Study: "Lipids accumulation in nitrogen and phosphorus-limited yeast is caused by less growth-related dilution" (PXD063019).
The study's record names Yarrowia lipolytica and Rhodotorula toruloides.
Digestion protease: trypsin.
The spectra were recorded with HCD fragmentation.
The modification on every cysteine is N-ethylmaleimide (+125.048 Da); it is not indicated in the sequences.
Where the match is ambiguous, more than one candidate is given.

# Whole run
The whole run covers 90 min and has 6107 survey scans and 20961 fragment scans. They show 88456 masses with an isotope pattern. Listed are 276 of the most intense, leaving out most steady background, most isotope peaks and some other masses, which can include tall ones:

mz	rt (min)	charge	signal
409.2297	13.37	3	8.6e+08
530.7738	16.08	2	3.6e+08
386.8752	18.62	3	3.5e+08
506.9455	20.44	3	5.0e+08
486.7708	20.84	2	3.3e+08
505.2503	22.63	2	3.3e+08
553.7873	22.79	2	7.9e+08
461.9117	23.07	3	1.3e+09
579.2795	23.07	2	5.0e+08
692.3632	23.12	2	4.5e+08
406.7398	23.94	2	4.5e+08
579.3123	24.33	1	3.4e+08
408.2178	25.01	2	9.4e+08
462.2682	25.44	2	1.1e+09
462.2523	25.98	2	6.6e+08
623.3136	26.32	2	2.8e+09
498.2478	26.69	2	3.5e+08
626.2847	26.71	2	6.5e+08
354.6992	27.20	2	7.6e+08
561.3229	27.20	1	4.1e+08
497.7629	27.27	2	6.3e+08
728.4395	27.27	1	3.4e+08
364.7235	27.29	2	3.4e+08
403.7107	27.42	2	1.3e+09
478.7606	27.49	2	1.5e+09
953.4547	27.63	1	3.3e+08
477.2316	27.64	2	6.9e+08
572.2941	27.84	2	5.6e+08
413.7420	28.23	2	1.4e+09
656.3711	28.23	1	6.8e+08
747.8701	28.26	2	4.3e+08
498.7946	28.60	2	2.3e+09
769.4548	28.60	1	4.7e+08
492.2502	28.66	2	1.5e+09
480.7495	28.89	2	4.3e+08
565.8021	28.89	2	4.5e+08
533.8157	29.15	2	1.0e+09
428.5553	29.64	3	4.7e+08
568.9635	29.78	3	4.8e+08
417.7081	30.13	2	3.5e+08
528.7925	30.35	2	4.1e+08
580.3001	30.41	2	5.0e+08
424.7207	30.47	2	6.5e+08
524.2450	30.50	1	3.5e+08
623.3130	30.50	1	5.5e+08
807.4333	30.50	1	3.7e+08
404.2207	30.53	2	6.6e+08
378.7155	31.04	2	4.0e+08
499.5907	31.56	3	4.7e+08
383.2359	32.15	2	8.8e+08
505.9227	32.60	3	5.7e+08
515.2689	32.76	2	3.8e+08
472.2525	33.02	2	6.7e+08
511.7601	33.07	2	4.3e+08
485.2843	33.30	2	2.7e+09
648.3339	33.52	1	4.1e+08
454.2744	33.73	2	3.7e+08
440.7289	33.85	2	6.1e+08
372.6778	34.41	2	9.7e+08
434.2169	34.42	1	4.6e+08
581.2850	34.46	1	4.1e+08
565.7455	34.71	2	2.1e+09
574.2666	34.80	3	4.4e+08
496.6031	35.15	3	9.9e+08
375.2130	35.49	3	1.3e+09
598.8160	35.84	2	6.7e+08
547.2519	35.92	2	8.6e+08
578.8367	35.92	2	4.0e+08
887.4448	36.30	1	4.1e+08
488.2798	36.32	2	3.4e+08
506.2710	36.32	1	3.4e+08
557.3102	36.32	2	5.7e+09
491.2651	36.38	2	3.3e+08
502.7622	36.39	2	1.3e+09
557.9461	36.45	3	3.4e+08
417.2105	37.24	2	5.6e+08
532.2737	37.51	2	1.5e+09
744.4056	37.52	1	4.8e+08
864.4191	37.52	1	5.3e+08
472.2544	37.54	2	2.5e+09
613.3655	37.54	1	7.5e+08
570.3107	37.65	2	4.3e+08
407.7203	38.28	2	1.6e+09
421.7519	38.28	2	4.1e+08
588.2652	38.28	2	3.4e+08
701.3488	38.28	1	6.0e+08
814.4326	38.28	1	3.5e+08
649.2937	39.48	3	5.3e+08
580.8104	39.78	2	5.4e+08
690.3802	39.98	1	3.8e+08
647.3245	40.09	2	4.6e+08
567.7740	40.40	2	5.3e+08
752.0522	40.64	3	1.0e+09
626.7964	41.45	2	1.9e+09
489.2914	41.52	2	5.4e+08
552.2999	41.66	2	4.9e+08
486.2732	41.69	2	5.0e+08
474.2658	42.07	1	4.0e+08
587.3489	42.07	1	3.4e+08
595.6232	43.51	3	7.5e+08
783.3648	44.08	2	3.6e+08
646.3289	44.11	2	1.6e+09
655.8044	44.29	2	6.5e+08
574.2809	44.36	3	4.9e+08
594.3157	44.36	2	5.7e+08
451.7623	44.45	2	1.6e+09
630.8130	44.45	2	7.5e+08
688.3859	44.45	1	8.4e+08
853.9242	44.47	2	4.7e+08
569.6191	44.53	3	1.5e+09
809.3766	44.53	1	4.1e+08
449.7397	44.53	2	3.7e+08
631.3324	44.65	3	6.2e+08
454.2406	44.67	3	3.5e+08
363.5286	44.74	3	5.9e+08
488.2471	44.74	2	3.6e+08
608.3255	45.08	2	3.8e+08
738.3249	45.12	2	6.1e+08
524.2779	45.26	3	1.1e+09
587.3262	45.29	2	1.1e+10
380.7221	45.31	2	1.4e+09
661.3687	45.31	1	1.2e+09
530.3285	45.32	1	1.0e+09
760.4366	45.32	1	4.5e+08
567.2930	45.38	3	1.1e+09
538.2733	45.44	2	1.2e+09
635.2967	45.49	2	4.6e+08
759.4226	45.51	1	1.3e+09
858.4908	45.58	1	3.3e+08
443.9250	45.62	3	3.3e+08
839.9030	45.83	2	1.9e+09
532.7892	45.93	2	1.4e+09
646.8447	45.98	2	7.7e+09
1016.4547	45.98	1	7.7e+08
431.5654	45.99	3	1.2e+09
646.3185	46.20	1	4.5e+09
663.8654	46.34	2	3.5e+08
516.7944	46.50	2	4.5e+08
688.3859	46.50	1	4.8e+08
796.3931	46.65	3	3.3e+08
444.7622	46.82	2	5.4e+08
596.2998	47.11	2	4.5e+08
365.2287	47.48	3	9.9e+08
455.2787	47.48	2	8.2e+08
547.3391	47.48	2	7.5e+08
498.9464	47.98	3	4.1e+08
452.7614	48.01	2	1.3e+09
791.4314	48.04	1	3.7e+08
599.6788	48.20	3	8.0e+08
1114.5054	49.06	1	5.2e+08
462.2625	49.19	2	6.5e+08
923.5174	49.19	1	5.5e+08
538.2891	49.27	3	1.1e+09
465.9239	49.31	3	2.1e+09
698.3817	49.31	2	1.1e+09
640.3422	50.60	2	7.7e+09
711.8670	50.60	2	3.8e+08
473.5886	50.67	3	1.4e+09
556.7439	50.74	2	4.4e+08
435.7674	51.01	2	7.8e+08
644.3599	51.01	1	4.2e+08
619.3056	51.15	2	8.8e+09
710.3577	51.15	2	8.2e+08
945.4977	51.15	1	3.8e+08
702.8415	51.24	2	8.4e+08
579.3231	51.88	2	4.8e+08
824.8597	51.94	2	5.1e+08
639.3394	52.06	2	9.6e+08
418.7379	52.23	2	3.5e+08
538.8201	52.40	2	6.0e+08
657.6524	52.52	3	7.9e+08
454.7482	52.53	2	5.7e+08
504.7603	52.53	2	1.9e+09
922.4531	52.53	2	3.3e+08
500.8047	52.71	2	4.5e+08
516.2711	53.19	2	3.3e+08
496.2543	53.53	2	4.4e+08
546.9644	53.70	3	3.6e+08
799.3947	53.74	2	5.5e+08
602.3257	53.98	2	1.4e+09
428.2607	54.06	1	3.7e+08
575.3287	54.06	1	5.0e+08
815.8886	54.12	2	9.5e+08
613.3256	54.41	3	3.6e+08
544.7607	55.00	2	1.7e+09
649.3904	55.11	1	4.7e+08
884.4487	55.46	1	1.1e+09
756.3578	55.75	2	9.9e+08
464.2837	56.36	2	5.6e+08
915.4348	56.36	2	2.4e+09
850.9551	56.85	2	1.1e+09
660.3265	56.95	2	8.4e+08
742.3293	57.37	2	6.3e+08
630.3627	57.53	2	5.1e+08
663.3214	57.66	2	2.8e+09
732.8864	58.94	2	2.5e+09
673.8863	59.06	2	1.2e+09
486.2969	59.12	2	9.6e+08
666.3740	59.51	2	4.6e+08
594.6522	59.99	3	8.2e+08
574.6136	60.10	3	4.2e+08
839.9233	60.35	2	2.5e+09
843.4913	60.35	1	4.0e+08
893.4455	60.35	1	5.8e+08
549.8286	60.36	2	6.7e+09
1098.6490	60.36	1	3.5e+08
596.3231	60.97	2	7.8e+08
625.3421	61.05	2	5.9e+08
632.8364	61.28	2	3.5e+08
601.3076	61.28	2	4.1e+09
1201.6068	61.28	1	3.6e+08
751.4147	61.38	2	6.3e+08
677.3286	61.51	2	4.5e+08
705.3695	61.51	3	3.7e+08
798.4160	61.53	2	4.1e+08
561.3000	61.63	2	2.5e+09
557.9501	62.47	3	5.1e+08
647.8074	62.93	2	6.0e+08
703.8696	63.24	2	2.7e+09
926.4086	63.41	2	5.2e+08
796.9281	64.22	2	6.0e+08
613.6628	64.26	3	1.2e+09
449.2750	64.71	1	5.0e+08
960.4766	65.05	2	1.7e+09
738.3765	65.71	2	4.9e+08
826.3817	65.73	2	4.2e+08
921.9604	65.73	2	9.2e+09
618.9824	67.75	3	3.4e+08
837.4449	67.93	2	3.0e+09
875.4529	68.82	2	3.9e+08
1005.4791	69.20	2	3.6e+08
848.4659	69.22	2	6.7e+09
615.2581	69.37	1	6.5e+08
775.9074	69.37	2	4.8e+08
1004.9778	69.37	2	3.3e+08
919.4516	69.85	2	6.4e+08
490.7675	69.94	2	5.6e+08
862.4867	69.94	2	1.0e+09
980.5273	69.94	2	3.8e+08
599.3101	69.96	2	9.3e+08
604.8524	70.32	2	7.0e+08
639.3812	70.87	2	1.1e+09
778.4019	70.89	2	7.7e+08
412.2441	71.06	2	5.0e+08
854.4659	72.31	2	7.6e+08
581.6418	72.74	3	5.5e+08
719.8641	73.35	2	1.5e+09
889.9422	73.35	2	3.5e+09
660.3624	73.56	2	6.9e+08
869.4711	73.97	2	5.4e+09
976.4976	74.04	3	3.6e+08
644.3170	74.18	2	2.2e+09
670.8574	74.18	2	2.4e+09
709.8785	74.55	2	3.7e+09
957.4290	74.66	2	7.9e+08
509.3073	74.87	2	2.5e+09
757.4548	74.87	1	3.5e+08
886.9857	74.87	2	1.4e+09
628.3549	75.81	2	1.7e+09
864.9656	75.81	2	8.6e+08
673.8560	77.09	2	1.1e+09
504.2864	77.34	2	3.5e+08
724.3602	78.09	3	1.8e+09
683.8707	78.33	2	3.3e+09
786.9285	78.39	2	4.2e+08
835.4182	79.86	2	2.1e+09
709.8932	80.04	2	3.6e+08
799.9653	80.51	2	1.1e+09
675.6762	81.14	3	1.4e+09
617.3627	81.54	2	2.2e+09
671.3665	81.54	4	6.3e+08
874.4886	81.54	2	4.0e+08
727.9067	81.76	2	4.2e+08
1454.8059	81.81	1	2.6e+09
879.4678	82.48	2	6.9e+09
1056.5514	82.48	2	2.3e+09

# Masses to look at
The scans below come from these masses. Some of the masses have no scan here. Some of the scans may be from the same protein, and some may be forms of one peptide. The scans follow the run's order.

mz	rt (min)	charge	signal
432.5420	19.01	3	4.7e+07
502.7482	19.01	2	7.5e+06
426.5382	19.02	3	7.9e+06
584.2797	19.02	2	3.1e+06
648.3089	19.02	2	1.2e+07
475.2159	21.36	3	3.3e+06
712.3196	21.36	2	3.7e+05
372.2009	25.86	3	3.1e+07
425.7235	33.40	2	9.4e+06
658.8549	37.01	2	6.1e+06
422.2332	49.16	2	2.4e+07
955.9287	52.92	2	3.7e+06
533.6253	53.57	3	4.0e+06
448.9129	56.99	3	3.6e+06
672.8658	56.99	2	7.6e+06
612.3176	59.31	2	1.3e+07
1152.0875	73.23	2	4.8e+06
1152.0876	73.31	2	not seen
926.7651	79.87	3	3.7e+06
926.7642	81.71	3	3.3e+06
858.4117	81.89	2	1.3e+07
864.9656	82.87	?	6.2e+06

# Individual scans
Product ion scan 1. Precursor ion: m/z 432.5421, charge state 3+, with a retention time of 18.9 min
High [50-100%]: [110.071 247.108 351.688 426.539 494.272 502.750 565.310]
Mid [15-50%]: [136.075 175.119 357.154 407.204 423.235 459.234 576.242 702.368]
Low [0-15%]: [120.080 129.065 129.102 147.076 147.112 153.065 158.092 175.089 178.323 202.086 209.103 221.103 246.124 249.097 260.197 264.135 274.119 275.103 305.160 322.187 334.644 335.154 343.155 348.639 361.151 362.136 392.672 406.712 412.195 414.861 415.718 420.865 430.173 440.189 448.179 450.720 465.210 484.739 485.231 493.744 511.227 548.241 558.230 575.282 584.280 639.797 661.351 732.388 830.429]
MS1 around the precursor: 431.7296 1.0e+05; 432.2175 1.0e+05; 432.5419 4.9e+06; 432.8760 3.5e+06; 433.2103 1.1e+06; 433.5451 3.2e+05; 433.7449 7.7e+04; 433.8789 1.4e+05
Fragment matches:
mz,ion
110.07,Imm-H
120.08,Imm-F
136.08,Imm-Y
158.09,y1-NH3
175.12,y1
209.10,int HA
264.14,a2
274.12,b2-H2O
275.10,b2-NH3
305.16,y2-NH3
322.19,y2
351.69,y6++
357.15,b6-H2O++
361.15,b3-H2O
362.14,b3-NH3
392.67,b7-H2O++
406.71,y7-H2O++
407.20,y7-NH3++
415.72,y7++
423.24,y3
426.54,parent-H2O+++
440.19,int SSQH
448.18,b4-H2O
450.72,y8-NH3++
459.23,y8++
493.74,y9-H2O++
494.27,y4
502.75,y9++
565.31,y5
576.24,b5-H2O
584.28,y10++
702.37,y6
830.43,y7
Match: QYSSQHAATFR (confident)

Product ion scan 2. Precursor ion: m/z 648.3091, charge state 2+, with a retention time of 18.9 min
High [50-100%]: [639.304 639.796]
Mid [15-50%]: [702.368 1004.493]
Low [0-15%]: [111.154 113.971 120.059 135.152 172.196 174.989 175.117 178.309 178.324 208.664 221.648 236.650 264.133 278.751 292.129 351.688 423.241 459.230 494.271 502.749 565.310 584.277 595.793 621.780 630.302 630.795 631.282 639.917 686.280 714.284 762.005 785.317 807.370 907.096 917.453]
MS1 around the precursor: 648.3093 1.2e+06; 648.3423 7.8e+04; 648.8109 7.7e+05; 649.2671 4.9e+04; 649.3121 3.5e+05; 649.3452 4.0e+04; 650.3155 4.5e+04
The same neutral mass as scan 1, at another charge and at about the same time. The peaks in common include scan 1's y3, y4, y5, y6, y6++, y8++, y9++ and y10++.
Fragment matches:
mz,ion
175.12,y1
264.13,a2
292.13,b2
351.69,y6++
423.24,y3
459.23,y8++
494.27,y4
502.75,y9++
565.31,y5
584.28,y10++
639.30,parent-H2O++
639.80,parent-NH3++
702.37,y6
714.28,b6-NH3
785.32,b7-NH3
917.45,y8
1004.49,y9
Match: QYSSQHAATFR (confident)

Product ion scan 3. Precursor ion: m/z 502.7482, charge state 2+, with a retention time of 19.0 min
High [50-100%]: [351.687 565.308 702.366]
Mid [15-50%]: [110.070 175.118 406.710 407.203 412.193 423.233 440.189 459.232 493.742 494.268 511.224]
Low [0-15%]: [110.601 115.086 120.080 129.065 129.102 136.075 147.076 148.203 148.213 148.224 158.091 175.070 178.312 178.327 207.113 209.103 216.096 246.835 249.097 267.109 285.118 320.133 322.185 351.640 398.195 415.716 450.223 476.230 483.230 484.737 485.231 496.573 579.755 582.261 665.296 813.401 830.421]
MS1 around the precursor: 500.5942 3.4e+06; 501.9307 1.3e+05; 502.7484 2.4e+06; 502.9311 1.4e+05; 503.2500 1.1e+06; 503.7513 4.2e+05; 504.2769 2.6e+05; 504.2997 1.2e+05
Compared with scan 2, the neutral mass is about 291.12 Da lighter. The two peak together, so the shorter may have broken off the longer in the ion source. Shared peaks include scan 2's y1, y3, y4, y5, y6, y6++ and y8++.
Fragment matches:
mz,ion
110.07,Imm-H
120.08,Imm-F
147.08,a2
158.09,y1-NH3
175.07,b2
175.12,y1
209.10,int HA
216.10,int SQ
285.12,b3-H2O
322.19,y2
351.69,y6++
406.71,y7-H2O++
407.20,y7-NH3++
412.19,a4
415.72,y7++
423.23,y3
440.19,b4
450.22,y8-H2O++
459.23,y8++
483.23,a5
493.74,parent-H2O++
494.27,y4
511.22,b5
565.31,y5
582.26,b6
665.30,b7-H2O
702.37,y6
813.40,y7-NH3
830.42,y7
Match: SSQHAATFR (confident)

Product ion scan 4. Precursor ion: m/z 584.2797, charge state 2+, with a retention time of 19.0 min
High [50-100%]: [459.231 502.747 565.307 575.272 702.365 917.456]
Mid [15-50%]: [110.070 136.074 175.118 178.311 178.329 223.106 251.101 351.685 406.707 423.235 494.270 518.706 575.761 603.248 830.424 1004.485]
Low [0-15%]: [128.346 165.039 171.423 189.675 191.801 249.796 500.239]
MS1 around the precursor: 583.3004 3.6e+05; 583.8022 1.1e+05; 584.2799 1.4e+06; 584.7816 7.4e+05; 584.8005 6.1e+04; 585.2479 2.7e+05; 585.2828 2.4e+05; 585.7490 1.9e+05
Compared with scan 2, the neutral mass is about 128.06 Da lighter. The two peak together, so the shorter may have broken off the longer in the ion source. Recurring here: that scan's y4, y5, y6, y6++, y8, y8++, y9 and y9++.
Fragment matches:
mz,ion
110.07,Imm-H
136.07,Imm-Y
175.12,y1
223.11,a2
251.10,b2
351.69,y6++
406.71,y7-H2O++
423.24,y3
459.23,y8++
494.27,y4
502.75,y9++
565.31,y5
575.27,parent-H2O++
575.76,parent-NH3++
603.25,b5
702.37,y6
830.42,y7
917.46,y8
1004.49,y9
Match: YSSQHAATFR (confident)

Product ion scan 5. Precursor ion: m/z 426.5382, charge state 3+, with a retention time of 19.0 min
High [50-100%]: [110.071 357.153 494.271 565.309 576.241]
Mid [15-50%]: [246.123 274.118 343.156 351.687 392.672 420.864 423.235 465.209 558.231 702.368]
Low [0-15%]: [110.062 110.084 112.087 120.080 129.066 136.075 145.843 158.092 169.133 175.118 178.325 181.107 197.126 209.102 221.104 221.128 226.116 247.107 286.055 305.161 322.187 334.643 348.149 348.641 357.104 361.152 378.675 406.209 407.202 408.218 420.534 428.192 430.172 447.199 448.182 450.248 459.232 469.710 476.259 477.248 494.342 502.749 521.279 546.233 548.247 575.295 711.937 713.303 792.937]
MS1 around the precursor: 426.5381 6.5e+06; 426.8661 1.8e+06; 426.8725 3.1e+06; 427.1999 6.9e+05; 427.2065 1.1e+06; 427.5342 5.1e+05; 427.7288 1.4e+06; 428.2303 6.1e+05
Fragment matches:
mz,ion
110.07,Imm-H
112.09,Imm-R-NH3
120.08,Imm-F
136.08,Imm-Y
158.09,y1-NH3
175.12,y1
181.11,int HA-CO
209.10,int HA
274.12,b2-H2O
305.16,y2-NH3
322.19,y2
348.15,b6-H2O++
348.64,b6-NH3++
351.69,y6++
357.15,b6++
361.15,b3
392.67,b7++
406.21,y3-NH3
407.20,y7-NH3++
420.53,parent-H2O+++
420.86,parent-NH3+++
423.24,y3
428.19,b8++
430.17,b4-H2O
448.18,b4
459.23,y8++
469.71,b9-H2O++
476.26,y4-H2O
477.25,y4-NH3
494.27,y4
548.25,a5
558.23,b5-H2O
565.31,y5
576.24,b5
702.37,y6
713.30,b6
Match: QYS(-h2o)SQHAATFR (doubtful)

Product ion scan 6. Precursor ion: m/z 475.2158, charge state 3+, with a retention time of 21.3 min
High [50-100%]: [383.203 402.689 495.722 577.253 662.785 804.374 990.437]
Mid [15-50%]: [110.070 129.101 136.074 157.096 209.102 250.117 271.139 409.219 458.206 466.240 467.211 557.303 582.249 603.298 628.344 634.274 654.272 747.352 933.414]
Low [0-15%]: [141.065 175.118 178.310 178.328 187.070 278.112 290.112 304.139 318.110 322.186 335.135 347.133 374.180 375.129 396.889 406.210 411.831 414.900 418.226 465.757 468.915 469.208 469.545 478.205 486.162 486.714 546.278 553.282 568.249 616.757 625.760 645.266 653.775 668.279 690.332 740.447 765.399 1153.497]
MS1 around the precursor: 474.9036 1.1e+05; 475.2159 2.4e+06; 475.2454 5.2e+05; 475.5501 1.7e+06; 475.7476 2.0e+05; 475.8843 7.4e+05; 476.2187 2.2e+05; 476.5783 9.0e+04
Fragment matches:
mz,ion
110.07,Imm-H
129.10,a2
136.07,Imm-Y
157.10,b2
175.12,y1
187.07,int GE
250.12,int NY-CO
271.14,b3
278.11,int NY
322.19,y2
335.14,int GNY
374.18,y7++
402.69,y8++
409.22,y3
458.21,y9-H2O++
467.21,y9++
469.21,parent-H2O+++
469.55,parent-NH3+++
486.71,y10-H2O++
495.72,y10++
546.28,y4
568.25,y11-H2O++
577.25,y11++
603.30,y5
616.76,b13-NH3++
625.76,y12-NH3++
634.27,y12++
653.78,y13-H2O++
654.27,y13-NH3++
662.79,y13++
690.33,y6
747.35,y7
804.37,y8
933.41,y9
990.44,y10
1153.50,y11
Match: VGNYGEGGSGHSFR (confident)

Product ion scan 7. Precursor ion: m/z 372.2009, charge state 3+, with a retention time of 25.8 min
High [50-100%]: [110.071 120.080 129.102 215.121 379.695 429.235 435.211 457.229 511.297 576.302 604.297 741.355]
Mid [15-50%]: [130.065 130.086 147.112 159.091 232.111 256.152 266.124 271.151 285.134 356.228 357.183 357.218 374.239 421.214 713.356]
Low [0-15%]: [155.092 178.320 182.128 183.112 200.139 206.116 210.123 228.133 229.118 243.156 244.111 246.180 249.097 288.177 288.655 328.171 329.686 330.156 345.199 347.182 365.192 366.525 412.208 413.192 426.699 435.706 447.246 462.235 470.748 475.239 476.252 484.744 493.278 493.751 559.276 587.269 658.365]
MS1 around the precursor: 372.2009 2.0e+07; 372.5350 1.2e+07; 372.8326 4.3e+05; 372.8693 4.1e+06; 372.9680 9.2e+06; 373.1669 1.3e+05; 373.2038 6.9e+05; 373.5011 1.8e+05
Fragment matches:
mz,ion
110.07,Imm-H
120.08,Imm-F
129.10,y1-H2O
130.09,y1-NH3
147.11,y1
159.09,Imm-W
200.14,int QV-CO
228.13,int QV
229.12,b4++
243.16,a3
246.18,y2
256.15,y4++
266.12,int HQ
271.15,b3
285.13,int FH
329.69,y5++
356.23,y3-H2O
365.19,int HQV
366.53,parent-NH3+++
374.24,y3
413.19,int FHQ
426.70,b7-NH3++
429.24,a4
435.21,b7++
457.23,b4
484.74,b8++
511.30,y4
576.30,a5
587.27,b5-NH3
604.30,b5
658.37,y5
713.36,a6
741.36,b6
Match: RGGWFHQVK (confident)

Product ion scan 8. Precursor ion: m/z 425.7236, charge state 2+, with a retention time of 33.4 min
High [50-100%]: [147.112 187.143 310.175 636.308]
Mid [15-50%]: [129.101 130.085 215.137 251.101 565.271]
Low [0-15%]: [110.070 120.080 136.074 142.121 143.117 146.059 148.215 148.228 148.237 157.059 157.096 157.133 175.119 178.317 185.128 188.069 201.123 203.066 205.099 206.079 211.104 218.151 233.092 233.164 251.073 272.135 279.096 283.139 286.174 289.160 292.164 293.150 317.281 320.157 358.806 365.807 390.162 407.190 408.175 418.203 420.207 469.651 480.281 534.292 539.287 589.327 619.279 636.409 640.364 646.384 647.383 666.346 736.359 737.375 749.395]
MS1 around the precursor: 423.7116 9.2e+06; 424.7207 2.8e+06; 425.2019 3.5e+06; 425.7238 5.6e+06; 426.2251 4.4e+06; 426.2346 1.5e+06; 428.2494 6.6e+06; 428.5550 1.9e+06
Fragment matches:
mz,ion
120.08,Imm-F
175.12,y1
187.14,a2
215.14,b2
272.14,y2-NH3
283.14,y4++
286.17,b3
289.16,y2
418.20,y3
565.27,y4
619.28,y5-NH3
636.31,y5
749.40,y6
Match: TLAFENR (confident)

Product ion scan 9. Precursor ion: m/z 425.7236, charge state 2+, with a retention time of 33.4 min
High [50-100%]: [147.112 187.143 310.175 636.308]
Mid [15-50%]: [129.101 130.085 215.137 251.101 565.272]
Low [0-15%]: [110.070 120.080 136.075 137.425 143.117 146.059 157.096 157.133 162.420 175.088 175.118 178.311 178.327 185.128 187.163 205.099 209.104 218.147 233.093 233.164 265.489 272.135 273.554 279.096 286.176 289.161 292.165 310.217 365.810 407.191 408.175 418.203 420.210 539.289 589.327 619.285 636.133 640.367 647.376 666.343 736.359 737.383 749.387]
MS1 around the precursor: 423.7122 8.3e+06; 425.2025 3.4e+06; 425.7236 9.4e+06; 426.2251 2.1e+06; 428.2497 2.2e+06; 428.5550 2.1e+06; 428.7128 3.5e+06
The same precursor as scan 8 and at about the same time. The peaks in common include that scan's b2, b3, y1, y2, y3, y4, y5 and y6.
Fragment matches:
mz,ion
120.08,Imm-F
157.13,int LA-CO
175.12,y1
185.13,int LA
187.14,a2
215.14,b2
272.14,y2-NH3
286.18,b3
289.16,y2
418.20,y3
565.27,y4
619.29,y5-NH3
636.31,y5
749.39,y6
Match: TLAFENR (confident)

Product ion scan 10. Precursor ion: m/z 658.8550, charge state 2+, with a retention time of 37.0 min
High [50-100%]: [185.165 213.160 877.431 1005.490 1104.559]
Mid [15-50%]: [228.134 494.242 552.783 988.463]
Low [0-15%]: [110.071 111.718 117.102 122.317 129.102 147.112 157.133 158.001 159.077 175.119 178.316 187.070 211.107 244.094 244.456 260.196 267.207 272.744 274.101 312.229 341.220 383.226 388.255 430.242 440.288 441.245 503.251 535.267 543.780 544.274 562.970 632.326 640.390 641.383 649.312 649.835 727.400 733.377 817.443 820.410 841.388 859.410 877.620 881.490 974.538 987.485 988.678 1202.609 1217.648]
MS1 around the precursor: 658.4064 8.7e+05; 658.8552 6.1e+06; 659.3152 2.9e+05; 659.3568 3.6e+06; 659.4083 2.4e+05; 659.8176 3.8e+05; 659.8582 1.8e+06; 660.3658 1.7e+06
Fragment matches:
mz,ion
129.10,y1-H2O
147.11,y1
185.17,a2
213.16,b2
228.13,int VQ
244.09,int DQ
260.20,y2
312.23,b3
341.22,int LVQ
388.26,y3
440.29,b4
494.24,y9-H2O++
503.25,y9++
543.78,y10-H2O++
544.27,y10-NH3++
552.78,y10++
632.33,y5
733.38,y6
820.41,y7
859.41,y8-H2O
877.43,y8
987.49,y9-H2O
988.46,y9-NH3
1005.49,y9
1104.56,y10
1217.65,y11
Match: VLVQGSTEDQLK (confident)

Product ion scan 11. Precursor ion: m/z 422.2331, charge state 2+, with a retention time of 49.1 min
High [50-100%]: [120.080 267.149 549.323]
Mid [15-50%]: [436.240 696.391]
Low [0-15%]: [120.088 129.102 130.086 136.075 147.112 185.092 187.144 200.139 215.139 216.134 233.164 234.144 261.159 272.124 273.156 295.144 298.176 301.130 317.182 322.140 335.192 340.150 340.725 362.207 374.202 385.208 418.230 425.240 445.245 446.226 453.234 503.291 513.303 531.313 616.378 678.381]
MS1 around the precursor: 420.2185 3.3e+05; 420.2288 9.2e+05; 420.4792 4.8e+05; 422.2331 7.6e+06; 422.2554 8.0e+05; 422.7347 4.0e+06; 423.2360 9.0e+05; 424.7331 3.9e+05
Fragment matches:
mz,ion
120.08,Imm-F
129.10,y1-H2O
130.09,y1-NH3
147.11,y1
187.14,int LT-CO
215.14,int LT
216.13,y2-H2O
233.16,int FL-CO
234.14,y2
261.16,int FL
267.15,a2
295.14,b2
317.18,y3-H2O
335.19,y3
362.21,int FLT
418.23,y4-H2O
436.24,y4
531.31,y5-H2O
549.32,y5
678.38,y6-H2O
696.39,y6
Match: FFLTTSK (confident)

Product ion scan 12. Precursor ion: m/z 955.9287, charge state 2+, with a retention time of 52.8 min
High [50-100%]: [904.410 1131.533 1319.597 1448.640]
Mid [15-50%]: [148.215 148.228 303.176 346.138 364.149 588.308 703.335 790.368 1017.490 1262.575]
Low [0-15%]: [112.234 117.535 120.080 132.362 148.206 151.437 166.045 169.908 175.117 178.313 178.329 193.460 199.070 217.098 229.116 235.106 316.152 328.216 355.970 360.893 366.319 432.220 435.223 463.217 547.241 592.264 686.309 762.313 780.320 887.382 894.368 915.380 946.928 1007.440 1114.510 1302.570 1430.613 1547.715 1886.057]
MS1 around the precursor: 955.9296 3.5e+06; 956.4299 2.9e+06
Fragment matches:
mz,ion
120.08,Imm-F
175.12,y1
217.10,b2-H2O
229.12,int EV
235.11,b2
303.18,y3
316.15,int SEV
346.14,b3-H2O
364.15,b3
432.22,y4
435.22,a4
463.22,b4
588.31,y6
592.26,b5
686.31,y7-NH3
703.34,y7
762.31,b7-H2O
780.32,b7
790.37,y8
887.38,y9-NH3
894.37,b8
904.41,y9
946.93,parent-H2O++
1007.44,b9
1017.49,y10
1114.51,y11-NH3
1131.53,y11
1262.58,y12
1302.57,y13-NH3
1319.60,y13
1430.61,y14-H2O
1448.64,y14
1547.72,y15
Match: FSEVEGMNINSDGVEGAR (confident)

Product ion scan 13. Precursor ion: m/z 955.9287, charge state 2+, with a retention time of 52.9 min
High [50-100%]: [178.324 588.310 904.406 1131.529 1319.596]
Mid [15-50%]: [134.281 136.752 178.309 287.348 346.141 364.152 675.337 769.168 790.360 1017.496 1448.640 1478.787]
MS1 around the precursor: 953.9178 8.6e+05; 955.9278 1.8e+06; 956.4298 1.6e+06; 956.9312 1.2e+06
Same precursor as scan 12 and at about the same time. Shared peaks include scan 12's b3, y6, y8, y9, y10, y11, y13 and y14.
Fragment matches:
mz,ion
346.14,b3-H2O
364.15,b3
588.31,y6
790.36,y8
904.41,y9
1017.50,y10
1131.53,y11
1319.60,y13
1448.64,y14
Match: FSEVEGMNINSDGVEGAR (fairly confident)

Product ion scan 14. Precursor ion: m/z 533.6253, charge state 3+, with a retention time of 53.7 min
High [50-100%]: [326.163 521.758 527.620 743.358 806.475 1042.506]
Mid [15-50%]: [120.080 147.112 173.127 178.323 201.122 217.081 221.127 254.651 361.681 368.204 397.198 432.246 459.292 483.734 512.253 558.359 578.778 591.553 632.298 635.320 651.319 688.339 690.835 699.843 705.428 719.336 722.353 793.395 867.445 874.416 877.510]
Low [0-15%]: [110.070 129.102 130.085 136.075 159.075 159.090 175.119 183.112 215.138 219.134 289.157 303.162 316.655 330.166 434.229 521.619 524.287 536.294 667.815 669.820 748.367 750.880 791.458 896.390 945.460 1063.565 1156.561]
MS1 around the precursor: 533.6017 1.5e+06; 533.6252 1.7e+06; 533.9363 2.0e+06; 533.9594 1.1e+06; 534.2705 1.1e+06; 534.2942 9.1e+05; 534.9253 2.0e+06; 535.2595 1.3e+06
Fragment matches:
mz,ion
120.08,Imm-F
129.10,y1-H2O
130.09,y1-NH3
147.11,y1
201.12,y2-NH3
326.16,b6++
361.68,b7++
368.20,b3
397.20,b8++
459.29,y4
512.25,b10-H2O++
527.62,parent-H2O+++
536.29,b5
558.36,y5
651.32,b6
705.43,y6
722.35,b7
793.40,b8
806.48,y7
877.51,y8
1063.57,y10
Match: PRNPADAATFVQLAK (confident)

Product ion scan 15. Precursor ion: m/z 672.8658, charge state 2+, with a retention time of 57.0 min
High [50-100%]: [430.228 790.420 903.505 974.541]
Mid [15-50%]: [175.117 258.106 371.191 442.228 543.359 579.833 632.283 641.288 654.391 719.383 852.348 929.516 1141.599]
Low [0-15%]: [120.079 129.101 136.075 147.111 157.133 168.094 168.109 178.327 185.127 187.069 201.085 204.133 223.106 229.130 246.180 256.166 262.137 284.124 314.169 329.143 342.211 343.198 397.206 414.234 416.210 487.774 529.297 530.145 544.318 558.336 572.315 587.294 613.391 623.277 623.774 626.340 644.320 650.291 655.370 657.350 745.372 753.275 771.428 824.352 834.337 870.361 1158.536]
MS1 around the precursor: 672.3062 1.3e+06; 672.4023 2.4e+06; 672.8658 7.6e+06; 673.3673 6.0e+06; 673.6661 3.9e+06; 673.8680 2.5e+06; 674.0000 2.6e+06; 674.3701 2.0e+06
Fragment matches:
mz,ion
120.08,Imm-F
129.10,y1-H2O
147.11,y1
157.13,int AL-CO
185.13,int AL
187.07,b2
204.13,y2
256.17,int ALA
258.11,b3
343.20,a4
371.19,b4
414.23,a5
416.21,y4
442.23,b5
487.77,y9++
544.32,y10++
572.32,y5
579.83,y11++
626.34,b7
719.38,y6
790.42,y7
903.51,y8
929.52,b9
974.54,y9
1141.60,b11
Match: ADALALAFRPDGK (confident)

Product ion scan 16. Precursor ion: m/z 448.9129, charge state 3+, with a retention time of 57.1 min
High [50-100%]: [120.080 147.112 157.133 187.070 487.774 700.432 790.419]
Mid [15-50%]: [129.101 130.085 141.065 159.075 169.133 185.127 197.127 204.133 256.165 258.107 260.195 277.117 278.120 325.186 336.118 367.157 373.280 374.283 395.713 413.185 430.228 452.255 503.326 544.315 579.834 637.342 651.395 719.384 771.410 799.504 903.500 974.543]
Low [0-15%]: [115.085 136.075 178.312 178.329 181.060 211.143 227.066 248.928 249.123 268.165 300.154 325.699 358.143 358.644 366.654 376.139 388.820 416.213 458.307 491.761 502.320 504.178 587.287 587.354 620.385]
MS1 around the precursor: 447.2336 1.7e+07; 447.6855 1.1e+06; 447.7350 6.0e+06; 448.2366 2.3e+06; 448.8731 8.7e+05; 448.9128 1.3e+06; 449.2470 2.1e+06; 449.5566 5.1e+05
The same neutral mass as scan 15, in a different charge state and at about the same time. Shared peaks include that scan's y4, y6, y7, y8, y9, y9++, y10++ and y11++.
Fragment matches:
mz,ion
120.08,Imm-F
129.10,y1-H2O
130.09,y1-NH3
147.11,y1
157.13,int AL-CO
159.08,a2
185.13,int AL
187.07,b2
204.13,y2
256.17,int ALA
258.11,b3
300.15,int DAL
395.71,y7++
416.21,y4
452.26,y8++
487.77,y9++
544.32,y10++
579.83,y11++
637.34,y12++
719.38,y6
790.42,y7
903.50,y8
974.54,y9
Match: ADALALAFRPDGK (confident)

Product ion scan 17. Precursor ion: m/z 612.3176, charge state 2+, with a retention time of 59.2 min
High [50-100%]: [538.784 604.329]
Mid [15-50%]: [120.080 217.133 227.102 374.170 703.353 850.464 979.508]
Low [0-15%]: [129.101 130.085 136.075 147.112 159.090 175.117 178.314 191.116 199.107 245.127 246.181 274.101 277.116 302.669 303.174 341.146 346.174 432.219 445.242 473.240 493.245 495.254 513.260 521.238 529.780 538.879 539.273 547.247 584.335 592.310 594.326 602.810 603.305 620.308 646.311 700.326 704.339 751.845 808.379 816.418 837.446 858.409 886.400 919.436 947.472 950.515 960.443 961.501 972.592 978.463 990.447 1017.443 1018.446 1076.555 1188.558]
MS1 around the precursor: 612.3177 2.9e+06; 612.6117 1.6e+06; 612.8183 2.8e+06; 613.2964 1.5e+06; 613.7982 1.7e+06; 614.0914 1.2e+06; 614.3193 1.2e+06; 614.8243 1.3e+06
Fragment matches:
mz,ion
120.08,Imm-F
129.10,y1-H2O
130.09,y1-NH3
147.11,y1
199.11,int PE-CO
217.13,a2
227.10,int PE
245.13,b2
246.18,y2
277.12,int EF
302.67,y6++
346.17,a3
374.17,b3
473.24,int PEFV
493.25,a4
521.24,b4
529.78,y10-H2O++
538.78,y10++
592.31,a5
604.33,y6
620.31,b5
850.46,y8
960.44,b9-H2O
961.50,y9-H2O
978.46,b9
979.51,y9
1076.56,y10
Match: FPEFVPSSSVK (confident)

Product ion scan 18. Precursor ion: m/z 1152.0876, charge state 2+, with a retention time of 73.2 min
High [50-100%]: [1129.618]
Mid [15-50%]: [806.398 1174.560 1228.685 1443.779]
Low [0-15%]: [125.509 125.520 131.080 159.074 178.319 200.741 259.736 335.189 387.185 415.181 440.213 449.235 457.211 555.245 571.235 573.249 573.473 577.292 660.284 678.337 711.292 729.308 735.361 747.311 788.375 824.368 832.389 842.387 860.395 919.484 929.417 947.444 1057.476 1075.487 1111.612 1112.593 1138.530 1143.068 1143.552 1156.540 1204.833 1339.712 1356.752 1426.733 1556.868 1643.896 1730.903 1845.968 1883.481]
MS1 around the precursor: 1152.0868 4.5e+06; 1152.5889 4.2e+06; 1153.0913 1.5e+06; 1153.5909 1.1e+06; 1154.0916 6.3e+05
Fragment matches:
mz,ion
131.08,a2
159.07,b2
335.19,y3
387.19,b4
415.18,int LDAD
440.21,b5-H2O
449.24,y4
555.25,b6-H2O
573.25,b6
577.29,y6
660.28,b7
678.34,y7
729.31,b8-H2O
735.36,y8
747.31,b8
788.38,y9-H2O
806.40,y9
842.39,b9-H2O
860.40,b9
919.48,y10
929.42,b10-H2O
947.44,b10
1057.48,b11-H2O
1075.49,b11
1111.61,y12-H2O
1112.59,y12-NH3
1129.62,y12
1143.07,parent-H2O++
1156.54,b12-H2O
1174.56,b12
1228.69,y13
1339.71,y14-NH3
1356.75,y14
1426.73,y15-NH3
1443.78,y15
1556.87,y16
1643.90,y17
1730.90,y18
1845.97,y19
Match: SALDADSSLSQVPLIAGTGANSTK (confident)

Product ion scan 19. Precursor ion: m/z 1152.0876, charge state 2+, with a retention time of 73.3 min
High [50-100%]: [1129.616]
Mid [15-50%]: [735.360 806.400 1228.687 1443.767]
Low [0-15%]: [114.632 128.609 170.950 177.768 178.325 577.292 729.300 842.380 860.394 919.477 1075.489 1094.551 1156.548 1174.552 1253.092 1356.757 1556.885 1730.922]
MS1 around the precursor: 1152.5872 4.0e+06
The same precursor as scan 18 and at about the same time. Recurring here: that scan's y8, y9, y10, y12, y13, y14, y15 and y18.
Fragment matches:
mz,ion
577.29,y6
729.30,b8-H2O
735.36,y8
806.40,y9
842.38,b9-H2O
860.39,b9
919.48,y10
1075.49,b11
1129.62,y12
1156.55,b12-H2O
1174.55,b12
1228.69,y13
1356.76,y14
1443.77,y15
1730.92,y18
Match: SALDADSSLSQVPLIAGTGANSTK (fairly confident)

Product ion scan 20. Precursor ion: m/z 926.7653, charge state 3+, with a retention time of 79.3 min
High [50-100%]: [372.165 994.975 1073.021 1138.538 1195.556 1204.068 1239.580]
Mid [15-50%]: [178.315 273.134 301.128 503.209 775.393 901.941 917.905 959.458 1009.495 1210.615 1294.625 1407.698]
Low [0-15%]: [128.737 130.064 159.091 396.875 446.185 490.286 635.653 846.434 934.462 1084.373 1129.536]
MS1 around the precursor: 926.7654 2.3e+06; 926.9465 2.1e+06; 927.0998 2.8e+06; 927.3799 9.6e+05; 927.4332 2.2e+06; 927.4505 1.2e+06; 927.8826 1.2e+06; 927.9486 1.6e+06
Fragment matches:
mz,ion
159.09,Imm-W
273.13,a2
301.13,b2
372.17,b3
490.29,y4
503.21,b4
901.94,y16++
934.46,y8
959.46,y17++
994.98,y18++
1073.02,y20++
1129.54,y21-H2O++
1138.54,y21++
1195.56,y22-NH3++
1204.07,y22++
1210.62,y10
1239.58,y23++
Match: NWAMMGVAN(deam)GQNGHVYITDLDTIEK (leaning); or NWAMMGVANGQN(deam)GHVYITDLDTIEK (doubtful)

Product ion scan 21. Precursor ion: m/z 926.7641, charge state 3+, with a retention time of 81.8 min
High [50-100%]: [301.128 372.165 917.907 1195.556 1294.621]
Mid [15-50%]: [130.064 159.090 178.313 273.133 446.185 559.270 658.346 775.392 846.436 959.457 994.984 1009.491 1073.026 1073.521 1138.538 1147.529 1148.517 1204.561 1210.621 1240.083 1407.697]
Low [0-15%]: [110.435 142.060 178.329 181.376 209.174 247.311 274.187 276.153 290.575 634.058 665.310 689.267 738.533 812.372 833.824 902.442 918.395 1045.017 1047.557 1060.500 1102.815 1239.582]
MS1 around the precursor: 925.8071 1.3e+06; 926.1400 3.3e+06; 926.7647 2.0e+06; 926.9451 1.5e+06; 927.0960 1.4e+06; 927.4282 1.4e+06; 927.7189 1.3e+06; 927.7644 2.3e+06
Fragment matches:
mz,ion
159.09,Imm-W
273.13,a2
276.15,y2
301.13,b2
372.17,b3
902.44,y16++
959.46,y17++
994.98,y18++
1047.56,y9
1073.03,y20++
1073.52,y20++ 13C
1138.54,y21++
1195.56,y22-NH3++
1210.62,y10
1239.58,y23++
1240.08,y23++ 13C
Match: NWAMMGVANGQN(deam)GHVYITDLDTIEK (leaning); or NWAMMGVAN(deam)GQNGHVYITDLDTIEK (doubtful); or NWAMMGVANGQ(deam)NGHVYITDLDTIEK (doubtful)

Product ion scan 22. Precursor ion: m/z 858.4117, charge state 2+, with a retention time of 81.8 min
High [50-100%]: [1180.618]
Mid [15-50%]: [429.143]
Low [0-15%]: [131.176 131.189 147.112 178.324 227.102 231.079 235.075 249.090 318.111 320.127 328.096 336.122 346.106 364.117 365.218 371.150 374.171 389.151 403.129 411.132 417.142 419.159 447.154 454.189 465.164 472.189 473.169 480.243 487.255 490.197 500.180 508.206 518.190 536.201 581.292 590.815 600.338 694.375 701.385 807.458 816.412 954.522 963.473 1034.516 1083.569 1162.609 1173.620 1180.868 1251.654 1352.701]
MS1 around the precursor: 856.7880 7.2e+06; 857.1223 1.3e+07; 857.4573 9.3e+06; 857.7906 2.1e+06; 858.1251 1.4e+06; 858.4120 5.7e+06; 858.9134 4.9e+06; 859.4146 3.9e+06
Fragment matches:
mz,ion
147.11,y1
227.10,int PE
231.08,int M(ox)T-H2O
235.08,int SM(ox)
249.09,int M(ox)T
320.13,int M(ox)TA
336.12,a3
346.11,b3-H2O
364.12,b3
365.22,y3
374.17,int PEF
447.15,b4-H2O
465.16,b4
480.24,y4
487.26,int PEFL
508.21,a5
518.19,b5-H2O
536.20,b5
581.29,y5
590.82,y10++
600.34,int PEFLI
694.38,y6
701.39,int PEFLIT
807.46,y7
954.52,y8
1083.57,y9
1162.61,y10-H2O
1180.62,y10
1251.65,y11
1352.70,y12
Match: ESM(ox)TAPEFLITDFAK (confident)

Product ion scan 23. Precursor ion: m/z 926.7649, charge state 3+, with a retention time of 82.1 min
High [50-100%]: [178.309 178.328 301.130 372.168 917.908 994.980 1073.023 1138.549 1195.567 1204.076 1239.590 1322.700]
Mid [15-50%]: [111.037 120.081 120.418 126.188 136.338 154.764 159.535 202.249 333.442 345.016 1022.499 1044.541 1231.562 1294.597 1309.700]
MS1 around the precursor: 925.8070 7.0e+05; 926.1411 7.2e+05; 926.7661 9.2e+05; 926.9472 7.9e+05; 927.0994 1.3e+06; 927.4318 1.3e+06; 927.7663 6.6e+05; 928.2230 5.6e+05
Fragment matches:
mz,ion
301.13,b2
372.17,b3
994.98,y18++
1073.02,y20++
1138.55,y21++
1195.57,y22-NH3++
1204.08,y22++
1239.59,y23++
1309.70,y11
Match: NWAMMGVANGQN(deam)GHVYITDLDTIEK (tentative); or NWAMMGVAN(deam)GQNGHVYITDLDTIEK (doubtful)

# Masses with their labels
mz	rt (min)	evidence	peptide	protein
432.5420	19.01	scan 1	QYSSQHAATFR	Putative WD repeat protein (A0A0K3CRA4)
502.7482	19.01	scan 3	SSQHAATFR	Putative WD repeat protein (A0A0K3CRA4)
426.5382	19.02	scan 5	QYS(-h2o)SQHAATFR (only a guess)	Putative WD repeat protein (A0A0K3CRA4), if the peptide is right
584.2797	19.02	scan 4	YSSQHAATFR	Putative WD repeat protein (A0A0K3CRA4)
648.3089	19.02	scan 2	QYSSQHAATFR	Putative WD repeat protein (A0A0K3CRA4)
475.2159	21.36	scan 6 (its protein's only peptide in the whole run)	VGNYGEGGSGHSFR	Elongator complex protein 2 (A0A0K3CCY1) (rests on one peptide)
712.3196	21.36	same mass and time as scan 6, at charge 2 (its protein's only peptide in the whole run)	VGNYGEGGSGHSFR	Elongator complex protein 2 (A0A0K3CCY1) (rests on one peptide)
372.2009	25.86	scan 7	RGGWFHQVK	Ubiquitin-activating enzyme E1 1 (A0A0K3CEN8)
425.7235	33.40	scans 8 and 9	TLAFENR	Putative WD repeat protein (A0A0K3CRA4)
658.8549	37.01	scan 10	VLVQGSTEDQLK	Ubiquitin-activating enzyme E1 1 (A0A0K3CEN8)
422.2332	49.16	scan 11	FFLTTSK	Putative WD repeat protein (A0A0K3CRA4)
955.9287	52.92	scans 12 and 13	FSEVEGMNINSDGVEGAR	Ubiquitin-activating enzyme E1 1 (A0A0K3CEN8)
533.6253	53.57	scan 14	PRNPADAATFVQLAK	Ubiquitin-activating enzyme E1 1 (A0A0K3CEN8)
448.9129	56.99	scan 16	ADALALAFRPDGK	Putative WD repeat protein (A0A0K3CRA4)
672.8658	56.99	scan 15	ADALALAFRPDGK	Putative WD repeat protein (A0A0K3CRA4)
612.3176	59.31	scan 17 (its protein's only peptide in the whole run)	FPEFVPSSSVK	BY PROTMAP: gi|472583503|gb|EMS21136.1| protein of RNA polymerase III Rpc4 family [Rhodosporidium toruloides NP11] gi|647396866|emb|CDR39503.1| RHTO0S04e05820g1_1 [Rhodosporidium toruloides] (A0A0K3C6W0) (rests on one peptide)
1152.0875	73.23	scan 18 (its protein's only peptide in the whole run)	SALDADSSLSQVPLIAGTGANSTK	FGENESH: predicted gene_2.140 protein (A0A0K3C9B3) (rests on one peptide)
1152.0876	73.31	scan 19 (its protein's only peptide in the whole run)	SALDADSSLSQVPLIAGTGANSTK	FGENESH: predicted gene_2.140 protein (A0A0K3C9B3) (rests on one peptide)
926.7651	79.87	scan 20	NWAMMGVAN(deam)GQNGHVYITDLDTIEK (site uncertain)	Ubiquitin-activating enzyme E1 1 (A0A0K3CEN8)
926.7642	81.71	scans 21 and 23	NWAMMGVANGQN(deam)GHVYITDLDTIEK (site uncertain)	Ubiquitin-activating enzyme E1 1 (A0A0K3CEN8)
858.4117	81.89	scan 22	ESM(ox)TAPEFLITDFAK	Ubiquitin-activating enzyme E1 1 (A0A0K3CEN8)
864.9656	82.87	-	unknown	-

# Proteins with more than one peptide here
- Scans 1, 2, 3, 4, 8, 9, 11, 15 and 16: 6 peptides of Putative WD repeat protein (FGENESH: predicted gene_16.119, A0A0K3CRA4). These scans cover residues 64-70, 174-180, 540-552 and 836-846 of its 907 residues. Scan 5 may belong here too.
- Scans 7, 10, 12, 13, 14, 20, 21 and 22: 6 peptides of Ubiquitin-activating enzyme E1 1 (FGENESH: predicted gene_2.686, A0A0K3CEN8). These scans cover residues 127-138, 214-231, 254-262, 274-288, 315-329 and 449-473 of its 1023 residues. Scan 23 may belong here too.